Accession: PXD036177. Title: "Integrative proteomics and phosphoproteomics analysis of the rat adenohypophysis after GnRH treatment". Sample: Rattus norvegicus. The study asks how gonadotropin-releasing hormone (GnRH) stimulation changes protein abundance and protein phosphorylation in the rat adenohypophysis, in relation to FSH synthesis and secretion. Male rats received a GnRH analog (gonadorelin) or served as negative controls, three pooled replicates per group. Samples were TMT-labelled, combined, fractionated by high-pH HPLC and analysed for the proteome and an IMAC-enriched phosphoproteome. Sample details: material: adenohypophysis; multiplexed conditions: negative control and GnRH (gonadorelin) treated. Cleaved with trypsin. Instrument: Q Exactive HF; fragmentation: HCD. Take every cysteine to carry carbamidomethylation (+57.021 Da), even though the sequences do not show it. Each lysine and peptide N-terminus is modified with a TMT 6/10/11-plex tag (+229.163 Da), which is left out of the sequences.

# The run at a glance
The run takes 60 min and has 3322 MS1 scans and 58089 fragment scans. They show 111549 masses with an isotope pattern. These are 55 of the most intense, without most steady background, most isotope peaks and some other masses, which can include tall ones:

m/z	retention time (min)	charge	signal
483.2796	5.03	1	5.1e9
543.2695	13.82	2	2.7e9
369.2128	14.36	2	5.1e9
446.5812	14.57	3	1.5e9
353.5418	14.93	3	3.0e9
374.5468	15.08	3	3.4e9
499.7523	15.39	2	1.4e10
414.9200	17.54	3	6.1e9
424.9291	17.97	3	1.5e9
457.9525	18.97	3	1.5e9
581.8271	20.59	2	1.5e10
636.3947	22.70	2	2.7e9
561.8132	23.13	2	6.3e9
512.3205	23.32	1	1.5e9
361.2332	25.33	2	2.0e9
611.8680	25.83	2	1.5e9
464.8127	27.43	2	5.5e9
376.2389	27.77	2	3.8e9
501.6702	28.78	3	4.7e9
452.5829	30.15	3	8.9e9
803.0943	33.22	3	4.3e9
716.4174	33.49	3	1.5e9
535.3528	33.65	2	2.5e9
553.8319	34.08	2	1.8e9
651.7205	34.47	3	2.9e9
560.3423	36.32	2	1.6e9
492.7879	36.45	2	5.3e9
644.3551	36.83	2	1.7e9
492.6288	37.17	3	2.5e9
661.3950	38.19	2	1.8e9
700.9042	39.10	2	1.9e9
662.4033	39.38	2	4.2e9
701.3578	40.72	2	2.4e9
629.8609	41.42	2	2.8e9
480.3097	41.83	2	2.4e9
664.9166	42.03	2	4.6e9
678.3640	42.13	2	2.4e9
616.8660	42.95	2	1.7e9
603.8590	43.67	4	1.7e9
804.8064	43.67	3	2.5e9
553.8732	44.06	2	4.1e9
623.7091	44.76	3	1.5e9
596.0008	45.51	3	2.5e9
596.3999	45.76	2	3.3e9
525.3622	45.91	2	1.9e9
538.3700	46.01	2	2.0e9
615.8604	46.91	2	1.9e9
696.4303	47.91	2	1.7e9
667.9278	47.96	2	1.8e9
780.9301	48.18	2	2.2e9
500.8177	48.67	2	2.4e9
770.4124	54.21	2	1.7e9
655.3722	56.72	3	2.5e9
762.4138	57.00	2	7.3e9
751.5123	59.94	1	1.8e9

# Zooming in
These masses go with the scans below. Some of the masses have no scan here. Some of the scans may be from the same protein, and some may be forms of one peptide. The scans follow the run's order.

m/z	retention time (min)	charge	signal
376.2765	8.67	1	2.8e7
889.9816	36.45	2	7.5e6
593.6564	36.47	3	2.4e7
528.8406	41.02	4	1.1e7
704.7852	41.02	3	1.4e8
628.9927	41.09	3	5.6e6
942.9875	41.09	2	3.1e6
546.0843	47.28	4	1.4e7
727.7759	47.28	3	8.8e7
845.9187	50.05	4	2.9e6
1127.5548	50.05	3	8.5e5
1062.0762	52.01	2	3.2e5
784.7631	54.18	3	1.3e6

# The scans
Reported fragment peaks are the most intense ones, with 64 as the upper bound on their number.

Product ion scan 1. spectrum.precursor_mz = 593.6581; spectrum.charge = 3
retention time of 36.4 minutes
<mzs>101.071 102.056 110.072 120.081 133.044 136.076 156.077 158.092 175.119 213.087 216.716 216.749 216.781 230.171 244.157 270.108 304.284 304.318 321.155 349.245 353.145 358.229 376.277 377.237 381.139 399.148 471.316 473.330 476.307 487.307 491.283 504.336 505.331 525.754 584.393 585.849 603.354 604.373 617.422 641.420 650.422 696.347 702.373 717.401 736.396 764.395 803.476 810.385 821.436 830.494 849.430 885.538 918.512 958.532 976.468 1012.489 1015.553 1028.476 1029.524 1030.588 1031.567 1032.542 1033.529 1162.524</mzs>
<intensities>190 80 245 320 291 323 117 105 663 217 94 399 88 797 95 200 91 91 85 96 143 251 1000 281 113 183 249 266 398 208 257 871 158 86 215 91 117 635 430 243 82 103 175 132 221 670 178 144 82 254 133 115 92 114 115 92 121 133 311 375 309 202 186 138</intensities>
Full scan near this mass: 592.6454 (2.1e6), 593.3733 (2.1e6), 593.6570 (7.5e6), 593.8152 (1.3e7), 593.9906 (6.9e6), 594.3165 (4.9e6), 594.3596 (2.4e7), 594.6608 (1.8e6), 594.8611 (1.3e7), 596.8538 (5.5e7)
Peak labels: 101.071 is immonium Q; 102.056 is immonium E; 120.081 is immonium F; 133.044 is immonium C(cam); 230.171 is whole tag; 244.157 is y2-NH3++; 270.108 is int. PDG; 349.245 is a1; 376.277 is y1; 377.237 is b1; 399.148 is int. PDGE; 476.307 is b2; 487.307 is y2-NH3; 504.336 is y2; 604.373 is b3; 617.422 is y3; 736.396 is a4; 764.395 is b4; 803.476 is y5; 918.512 is y6; 976.468 is b6; 1015.553 is y7; 1162.524 is b8
Rank 1: FVQCPDGELQK (prob. 99%)
From: RuvB-like helicase (Ruvbl2, Q4QQS4)

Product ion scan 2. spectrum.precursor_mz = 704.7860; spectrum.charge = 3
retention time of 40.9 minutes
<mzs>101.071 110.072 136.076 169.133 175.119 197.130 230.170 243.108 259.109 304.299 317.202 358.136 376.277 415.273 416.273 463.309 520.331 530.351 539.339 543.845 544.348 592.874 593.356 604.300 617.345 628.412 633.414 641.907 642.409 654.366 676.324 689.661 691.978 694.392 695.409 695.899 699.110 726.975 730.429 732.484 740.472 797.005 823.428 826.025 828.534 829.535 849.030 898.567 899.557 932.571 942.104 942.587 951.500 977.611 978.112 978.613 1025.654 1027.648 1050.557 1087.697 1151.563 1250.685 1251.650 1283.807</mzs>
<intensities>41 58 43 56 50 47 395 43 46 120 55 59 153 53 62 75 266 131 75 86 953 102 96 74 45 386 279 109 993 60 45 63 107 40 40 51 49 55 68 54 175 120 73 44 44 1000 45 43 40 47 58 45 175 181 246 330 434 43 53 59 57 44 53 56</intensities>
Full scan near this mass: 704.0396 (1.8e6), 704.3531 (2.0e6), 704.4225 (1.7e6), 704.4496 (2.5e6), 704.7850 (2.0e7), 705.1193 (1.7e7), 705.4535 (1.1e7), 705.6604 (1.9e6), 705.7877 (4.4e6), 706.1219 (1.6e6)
Peak labels: 169.133 is int. PV-CO; 197.130 is int. PV; 230.170 is whole tag; 317.202 is b1; 376.277 is y1; 415.273 is y6++; 416.273 is b2; 463.309 is y2; 520.331 is y3; 544.348 is b6++; 592.874 is b7++; 617.345 is b4; 633.414 is y4; 642.409 is b8++; 699.110 is prec-NH3+++; 730.429 is b5; 732.484 is y5; 740.472 is b10++; 797.005 is b11++; 829.535 is y6; 849.030 is y12++; 898.567 is y13++; 1025.654 is y8; 1087.697 is b6; 1283.807 is b8
Rank 1: SVSNLKPVPVIGSK (prob. 99%)
From: Saccharopine dehydrogenase-like oxidoreductase (Sccpdh, Q6AY30)

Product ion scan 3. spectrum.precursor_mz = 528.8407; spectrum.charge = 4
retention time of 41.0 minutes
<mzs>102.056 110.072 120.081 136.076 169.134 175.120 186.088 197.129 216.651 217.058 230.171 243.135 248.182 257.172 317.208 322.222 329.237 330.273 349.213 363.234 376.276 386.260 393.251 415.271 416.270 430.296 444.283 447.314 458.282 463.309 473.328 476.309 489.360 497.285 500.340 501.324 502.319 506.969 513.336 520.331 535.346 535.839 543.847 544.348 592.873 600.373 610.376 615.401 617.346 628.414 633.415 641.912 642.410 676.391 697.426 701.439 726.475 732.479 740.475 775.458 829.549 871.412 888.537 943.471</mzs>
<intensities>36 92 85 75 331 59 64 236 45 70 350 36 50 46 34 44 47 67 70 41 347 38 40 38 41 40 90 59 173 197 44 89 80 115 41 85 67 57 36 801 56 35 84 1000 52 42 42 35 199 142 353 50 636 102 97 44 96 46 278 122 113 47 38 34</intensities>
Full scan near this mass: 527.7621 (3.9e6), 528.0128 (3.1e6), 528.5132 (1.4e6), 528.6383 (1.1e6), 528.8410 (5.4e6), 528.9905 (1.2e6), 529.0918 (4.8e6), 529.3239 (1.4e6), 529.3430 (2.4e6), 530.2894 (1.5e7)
The same neutral mass as scan 2, at another charge and at about the same time. Recurring here: scan 2's b8++, b10++, y1, y2, y3, y4, y5 and y6++.
Peak labels: 169.134 is int. PV-CO; 197.129 is int. PV; 230.171 is whole tag; 376.276 is y1; 393.251 is int. PVPV; 415.271 is y6++; 416.270 is b2; 463.309 is y2; 502.319 is y3-H2O; 513.336 is y8++; 520.331 is y3; 535.346 is b6-H2O++; 535.839 is b6-NH3++; 544.348 is b6++; 592.873 is b7++; 615.401 is y4-H2O; 617.346 is b4; 633.415 is y4; 642.410 is b8++; 732.479 is y5; 740.475 is b10++
Rank 1: SVSNLKPVPVIGSK (prob. 99%)
From: Saccharopine dehydrogenase-like oxidoreductase (Sccpdh, Q6AY30)

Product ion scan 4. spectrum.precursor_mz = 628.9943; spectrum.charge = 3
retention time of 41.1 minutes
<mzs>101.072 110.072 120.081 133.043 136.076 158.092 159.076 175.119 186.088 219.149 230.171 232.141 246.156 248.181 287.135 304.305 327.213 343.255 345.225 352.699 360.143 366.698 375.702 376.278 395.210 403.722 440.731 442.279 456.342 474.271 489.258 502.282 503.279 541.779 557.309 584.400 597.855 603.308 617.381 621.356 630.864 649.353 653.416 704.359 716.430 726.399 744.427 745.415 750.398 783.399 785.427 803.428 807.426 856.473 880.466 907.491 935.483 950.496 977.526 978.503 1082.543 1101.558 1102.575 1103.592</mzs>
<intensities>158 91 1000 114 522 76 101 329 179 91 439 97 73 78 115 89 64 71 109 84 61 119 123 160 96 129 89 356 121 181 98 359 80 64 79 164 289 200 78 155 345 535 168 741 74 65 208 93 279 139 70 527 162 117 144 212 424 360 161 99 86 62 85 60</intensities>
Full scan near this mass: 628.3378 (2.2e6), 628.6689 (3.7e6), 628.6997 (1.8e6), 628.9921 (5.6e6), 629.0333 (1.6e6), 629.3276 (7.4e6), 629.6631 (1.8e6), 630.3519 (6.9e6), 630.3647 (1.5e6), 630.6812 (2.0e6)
Peak labels: 101.072 is immonium Q; 120.081 is immonium F; 158.092 is y1-NH3; 159.076 is int. AS; 175.119 is y1; 186.088 is int. GQ; 230.171 is whole tag; 246.156 is y2; 287.135 is int. TGQ; 327.213 is y3-H2O; 345.225 is y3; 360.143 is int. TEE; 474.271 is y4; 502.282 is b4; 603.308 is y5; 621.356 is a5; 649.353 is b5; 704.359 is y6; 750.398 is b6; 785.427 is y7-H2O; 803.428 is y7; 807.426 is b7; 907.491 is a8; 935.483 is b8; 950.496 is y8; 1082.543 is b9
Rank 1: GASGFTGQFVTEEVAR (prob. 99%)
From: Saccharopine dehydrogenase-like oxidoreductase (Sccpdh, Q6AY30)

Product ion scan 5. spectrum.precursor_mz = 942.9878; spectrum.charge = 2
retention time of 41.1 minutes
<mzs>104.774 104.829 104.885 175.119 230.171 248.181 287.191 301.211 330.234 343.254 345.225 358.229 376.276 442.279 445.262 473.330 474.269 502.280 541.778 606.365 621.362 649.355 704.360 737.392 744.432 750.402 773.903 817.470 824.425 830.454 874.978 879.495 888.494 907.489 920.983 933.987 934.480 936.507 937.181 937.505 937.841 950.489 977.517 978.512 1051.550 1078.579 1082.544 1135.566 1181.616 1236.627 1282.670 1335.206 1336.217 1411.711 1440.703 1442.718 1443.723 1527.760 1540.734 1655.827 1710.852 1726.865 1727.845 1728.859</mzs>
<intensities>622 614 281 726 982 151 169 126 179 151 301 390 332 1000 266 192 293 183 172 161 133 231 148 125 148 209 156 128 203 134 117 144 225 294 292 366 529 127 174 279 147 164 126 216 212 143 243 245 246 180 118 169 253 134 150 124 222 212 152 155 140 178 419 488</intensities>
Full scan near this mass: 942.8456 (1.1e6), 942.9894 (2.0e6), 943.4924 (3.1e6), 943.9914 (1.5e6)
The same neutral mass as scan 4, at another charge and at about the same time. Shared peaks include that scan's b5, b6, b9, y1, y3, y4, y6 and y8.
Peak labels: 175.119 is y1; 230.171 is whole tag; 287.191 is b1; 330.234 is a2; 345.225 is y3; 358.229 is b2; 445.262 is b3; 474.269 is y4; 502.280 is b4; 649.355 is b5; 704.360 is y6; 750.402 is b6; 933.987 is prec-H2O++; 934.480 is prec-NH3++; 950.489 is y8; 1082.544 is b9; 1135.566 is y10; 1181.616 is b10; 1236.627 is y11; 1282.670 is b11; 1411.711 is b12; 1440.703 is y13; 1527.760 is y14; 1540.734 is b13; 1710.852 is b15
Rank 1: GASGFTGQFVTEEVAR (prob. 99%)
From: Saccharopine dehydrogenase-like oxidoreductase (Sccpdh, Q6AY30)

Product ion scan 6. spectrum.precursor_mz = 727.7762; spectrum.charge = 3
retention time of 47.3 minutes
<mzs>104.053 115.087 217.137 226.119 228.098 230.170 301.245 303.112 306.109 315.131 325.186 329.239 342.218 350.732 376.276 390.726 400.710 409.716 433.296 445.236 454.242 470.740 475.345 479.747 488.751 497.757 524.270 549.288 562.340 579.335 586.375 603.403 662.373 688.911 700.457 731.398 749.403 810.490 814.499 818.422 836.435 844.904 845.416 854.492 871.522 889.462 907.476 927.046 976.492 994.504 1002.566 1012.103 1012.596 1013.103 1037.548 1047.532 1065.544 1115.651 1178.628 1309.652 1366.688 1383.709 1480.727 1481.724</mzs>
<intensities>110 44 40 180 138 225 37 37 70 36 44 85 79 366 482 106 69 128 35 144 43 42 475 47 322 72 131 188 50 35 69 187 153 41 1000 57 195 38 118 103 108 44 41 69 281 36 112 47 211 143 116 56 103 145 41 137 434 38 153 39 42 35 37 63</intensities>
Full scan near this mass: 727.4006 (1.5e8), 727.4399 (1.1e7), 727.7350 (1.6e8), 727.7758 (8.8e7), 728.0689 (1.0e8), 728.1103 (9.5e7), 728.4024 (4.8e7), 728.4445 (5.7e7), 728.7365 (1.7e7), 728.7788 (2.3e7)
Peak labels: 230.170 is whole tag; 301.245 is a1; 329.239 is b1; 376.276 is y1; 433.296 is y2; 562.340 is y3; 579.335 is b3; 688.911 is y9++; 810.490 is b11++; 927.046 is y13++
Rank 1: VYSILGATLKDEGK (prob. 90%)
From: WD repeat-containing protein 1 (Wdr1, Q5RKI0)
Probably co-isolated: FGDLSSASAIMGNPQVK (3+, m/z 727.40): 475.345 is y2; 549.288 is b3; 603.403 is y3; 662.373 is b4; 700.457 is y4; 749.403 is b5; 814.499 is y5; 836.435 is b6; 871.522 is y6; 907.476 is b7; 994.504 is b8; 1002.566 is y7; 1065.544 is b9; 1115.651 is y8; 1178.628 is b10; 1366.688 is b12; 1480.727 is b13

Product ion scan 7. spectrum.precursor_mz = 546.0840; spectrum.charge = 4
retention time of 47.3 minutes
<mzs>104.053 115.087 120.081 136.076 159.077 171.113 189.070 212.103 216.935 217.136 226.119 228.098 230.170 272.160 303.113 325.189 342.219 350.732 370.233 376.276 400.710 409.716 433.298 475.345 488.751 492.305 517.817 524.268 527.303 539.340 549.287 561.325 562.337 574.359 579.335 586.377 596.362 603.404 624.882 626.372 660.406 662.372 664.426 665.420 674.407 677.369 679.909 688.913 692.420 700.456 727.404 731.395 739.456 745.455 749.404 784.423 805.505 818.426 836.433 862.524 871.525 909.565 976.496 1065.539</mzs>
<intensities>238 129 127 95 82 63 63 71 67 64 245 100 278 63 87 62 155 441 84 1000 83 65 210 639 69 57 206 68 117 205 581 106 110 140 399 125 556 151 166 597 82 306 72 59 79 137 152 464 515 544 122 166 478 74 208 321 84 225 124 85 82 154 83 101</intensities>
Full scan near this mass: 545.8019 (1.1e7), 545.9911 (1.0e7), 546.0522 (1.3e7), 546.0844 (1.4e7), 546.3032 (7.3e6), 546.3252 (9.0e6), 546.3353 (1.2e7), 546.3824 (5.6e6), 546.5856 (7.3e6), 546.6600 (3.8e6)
The same neutral mass as scan 6, in a different charge state and at about the same time. The peaks in common include scan 6's b3, y1, y2, y3 and y9++.
Peak labels: 136.076 is immonium Y; 230.170 is whole tag; 376.276 is y1; 433.298 is y2; 492.305 is b2; 517.817 is y5++; 561.325 is b3-H2O; 562.337 is y3; 574.359 is y6++; 579.335 is b3; 586.377 is int. LKD; 624.882 is y7++; 660.406 is y8++; 664.426 is a4; 674.407 is b4-H2O; 677.369 is y4; 679.909 is y9-H2O++; 688.913 is y9++; 692.420 is b4; 745.455 is y10++; 805.505 is b5; 862.524 is b6
Rank 1: VYSILGATLKDEGK (prob. 99%)
From: WD repeat-containing protein 1 (Wdr1, Q5RKI0)

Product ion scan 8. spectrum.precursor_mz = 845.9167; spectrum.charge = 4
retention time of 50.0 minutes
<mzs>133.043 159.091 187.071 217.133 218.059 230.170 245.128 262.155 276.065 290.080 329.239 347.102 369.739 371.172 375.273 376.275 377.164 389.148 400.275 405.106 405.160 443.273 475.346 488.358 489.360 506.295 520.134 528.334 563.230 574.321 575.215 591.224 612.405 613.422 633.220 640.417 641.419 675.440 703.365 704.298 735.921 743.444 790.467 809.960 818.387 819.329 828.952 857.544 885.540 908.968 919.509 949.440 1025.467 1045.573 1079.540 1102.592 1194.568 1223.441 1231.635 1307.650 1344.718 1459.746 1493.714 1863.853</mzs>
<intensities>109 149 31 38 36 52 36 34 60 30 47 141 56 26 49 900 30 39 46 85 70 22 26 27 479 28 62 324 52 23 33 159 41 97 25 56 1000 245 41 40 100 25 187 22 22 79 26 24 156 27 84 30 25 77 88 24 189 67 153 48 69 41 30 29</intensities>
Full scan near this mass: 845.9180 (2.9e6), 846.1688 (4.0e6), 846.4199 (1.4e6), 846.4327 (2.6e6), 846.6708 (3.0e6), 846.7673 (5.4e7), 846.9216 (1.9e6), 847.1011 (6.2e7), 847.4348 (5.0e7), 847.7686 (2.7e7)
Peak labels: 133.043 is immonium C(cam); 230.170 is whole tag; 347.102 is int. CGE; 376.275 is y1; 389.148 is int. CID; 475.346 is y2; 574.321 is b3; 612.405 is y3; 703.365 is b4; 735.921 is y10++; 743.444 is y4; 818.387 is b5; 828.952 is y12++; 908.968 is y13++
Rank 1: ACIEN[+0.9840]GTSCIDICGEPQFLELMHVK (prob. 90%)
From: Saccharopine dehydrogenase-like oxidoreductase (Sccpdh, Q6AY30)

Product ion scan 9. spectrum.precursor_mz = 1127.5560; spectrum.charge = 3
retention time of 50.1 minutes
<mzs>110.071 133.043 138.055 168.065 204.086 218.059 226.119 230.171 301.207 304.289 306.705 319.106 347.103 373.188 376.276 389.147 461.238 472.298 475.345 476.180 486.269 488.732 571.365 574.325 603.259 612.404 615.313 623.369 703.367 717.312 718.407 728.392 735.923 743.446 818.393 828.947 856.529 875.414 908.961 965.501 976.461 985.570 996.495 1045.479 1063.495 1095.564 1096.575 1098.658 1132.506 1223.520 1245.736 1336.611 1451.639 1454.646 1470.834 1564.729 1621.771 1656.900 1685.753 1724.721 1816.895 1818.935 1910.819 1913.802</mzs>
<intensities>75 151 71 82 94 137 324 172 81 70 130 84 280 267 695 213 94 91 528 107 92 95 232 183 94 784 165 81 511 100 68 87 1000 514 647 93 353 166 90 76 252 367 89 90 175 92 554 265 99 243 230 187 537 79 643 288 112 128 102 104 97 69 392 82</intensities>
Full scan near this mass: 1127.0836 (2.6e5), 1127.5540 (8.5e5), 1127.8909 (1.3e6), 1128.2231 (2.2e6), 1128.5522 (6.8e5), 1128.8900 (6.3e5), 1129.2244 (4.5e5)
Same neutral mass as scan 8, at another charge and at about the same time. Recurring here: that scan's b5, y1, y2, y3, y4, y10++, y12++ and y13++.
Peak labels: 110.071 is immonium H; 133.043 is immonium C(cam); 218.059 is int. CG; 226.119 is int. PQ; 230.171 is whole tag; 301.207 is b1; 306.705 is y3++; 347.103 is int. CGE; 373.188 is int. PQF; 376.276 is y1; 389.147 is int. CID; 461.238 is b2; 475.345 is y2; 476.180 is int. SCID; 486.269 is int. PQFL; 574.325 is b3; 612.404 is y3; 615.313 is int. PQFLE; 623.369 is y8++; 703.367 is b4; 735.923 is y10++; 743.446 is y4; 818.393 is b5; 828.947 is y12++; 856.529 is y5; 875.414 is b6; 908.961 is y13++; 965.501 is y14++; 976.461 is b7; 985.570 is y6; 1045.479 is b8-H2O; 1063.495 is b8; 1098.658 is y7; 1223.520 is b9; 1245.736 is y8; 1336.611 is b10; 1451.639 is b11; 1470.834 is y10; 1564.729 is b12; 1656.900 is y12; 1910.819 is b15
Rank 1: ACIEN[+0.9840]GTSCIDICGEPQFLELMHVK (prob. 99%)
From: Saccharopine dehydrogenase-like oxidoreductase (Sccpdh, Q6AY30)

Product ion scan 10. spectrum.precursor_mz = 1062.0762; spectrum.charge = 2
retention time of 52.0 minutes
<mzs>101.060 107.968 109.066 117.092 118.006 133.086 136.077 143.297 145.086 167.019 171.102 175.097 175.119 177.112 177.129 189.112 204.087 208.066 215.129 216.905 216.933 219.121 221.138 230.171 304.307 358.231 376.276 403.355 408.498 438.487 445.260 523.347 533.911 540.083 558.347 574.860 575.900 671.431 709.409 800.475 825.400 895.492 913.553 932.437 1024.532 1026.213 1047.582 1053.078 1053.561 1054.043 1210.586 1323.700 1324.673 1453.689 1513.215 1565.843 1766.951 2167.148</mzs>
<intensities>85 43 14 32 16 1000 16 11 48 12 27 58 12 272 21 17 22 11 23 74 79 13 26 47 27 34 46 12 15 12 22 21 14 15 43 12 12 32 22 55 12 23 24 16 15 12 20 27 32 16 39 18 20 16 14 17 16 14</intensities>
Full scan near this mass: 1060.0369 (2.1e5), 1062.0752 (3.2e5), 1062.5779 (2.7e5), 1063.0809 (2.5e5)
Peak labels: 230.171 is whole tag; 358.231 is b1; 376.276 is y1; 445.260 is b2; 523.347 is y2; 558.347 is b3; 671.431 is b4; 709.409 is y4; 800.475 is b5; 895.492 is y5; 913.553 is b6; 1024.532 is y6; 1053.078 is prec-H2O++; 1053.561 is prec-NH3++; 1210.586 is y8; 1323.700 is y9
Rank 1: QSILELGEEWGEFK (prob. 99%)
From: Branched-chain-amino-acid aminotransferase, cytosolic (Bcat1, P54690)

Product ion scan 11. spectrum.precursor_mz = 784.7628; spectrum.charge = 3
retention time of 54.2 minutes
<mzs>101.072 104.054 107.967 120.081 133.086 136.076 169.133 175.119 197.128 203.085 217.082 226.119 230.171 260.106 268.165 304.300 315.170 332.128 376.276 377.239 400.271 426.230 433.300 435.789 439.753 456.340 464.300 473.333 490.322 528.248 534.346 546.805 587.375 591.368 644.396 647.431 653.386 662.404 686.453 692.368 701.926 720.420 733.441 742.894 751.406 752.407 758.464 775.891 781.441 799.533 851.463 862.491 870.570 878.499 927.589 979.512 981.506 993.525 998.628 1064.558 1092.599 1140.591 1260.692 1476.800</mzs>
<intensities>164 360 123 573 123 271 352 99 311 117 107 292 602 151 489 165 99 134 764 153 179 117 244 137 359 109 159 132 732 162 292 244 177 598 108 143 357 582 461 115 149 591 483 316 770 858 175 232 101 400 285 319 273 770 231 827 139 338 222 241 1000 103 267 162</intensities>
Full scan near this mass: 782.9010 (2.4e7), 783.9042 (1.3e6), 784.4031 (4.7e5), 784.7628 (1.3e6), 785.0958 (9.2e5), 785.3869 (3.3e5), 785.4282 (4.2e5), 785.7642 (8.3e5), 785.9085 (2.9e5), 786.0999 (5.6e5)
Peak labels: 101.072 is immonium Q; 104.054 is immonium M; 136.076 is immonium Y; 169.133 is int. PV-CO; 197.128 is int. PV; 203.085 is int. AM; 230.171 is whole tag; 260.106 is int. MQ; 268.165 is int. PVA; 332.128 is int. AME; 376.276 is y1; 490.322 is y2; 528.248 is int. PVAME; 591.368 is y3; 644.396 is y4-H2O; 662.404 is y4; 720.420 is b4; 733.441 is y5; 742.894 is y12-NH3++; 751.406 is y12++; 851.463 is b5; 862.491 is y6; 979.512 is b6; 993.525 is y7; 1064.558 is y8; 1092.599 is b7; 1260.692 is y10
Rank 1: VDYLMQLPVAMEAATNK (prob. 99%)
From: Ubiquitin carboxyl-terminal hydrolase (Usp13, D3ZDI9)

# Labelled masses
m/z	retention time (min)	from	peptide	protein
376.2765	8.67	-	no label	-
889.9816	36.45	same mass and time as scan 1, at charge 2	FVQCPDGELQK	Ruvbl2
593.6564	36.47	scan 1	FVQCPDGELQK	Ruvbl2
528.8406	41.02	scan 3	SVSNLKPVPVIGSK	Sccpdh
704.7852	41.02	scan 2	SVSNLKPVPVIGSK	Sccpdh
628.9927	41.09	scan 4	GASGFTGQFVTEEVAR	Sccpdh
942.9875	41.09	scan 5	GASGFTGQFVTEEVAR	Sccpdh
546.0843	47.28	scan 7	VYSILGATLKDEGK	Wdr1
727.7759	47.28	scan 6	VYSILGATLKDEGK	Wdr1
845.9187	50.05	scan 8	ACIEN[+0.9840]GTSCIDICGEPQFLELMHVK	Sccpdh
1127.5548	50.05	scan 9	ACIEN[+0.9840]GTSCIDICGEPQFLELMHVK	Sccpdh
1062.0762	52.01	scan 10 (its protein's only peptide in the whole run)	QSILELGEEWGEFK	Bcat1 (rests on one peptide)
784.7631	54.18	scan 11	VDYLMQLPVAMEAATNK	Usp13

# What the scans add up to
- Scans 2, 3, 4, 5, 8 and 9: 3 peptides of Saccharopine dehydrogenase-like oxidoreductase (Sccpdh, Q6AY30). These scans cover residues 14-29, 112-136 and 215-228 of its 429 residues.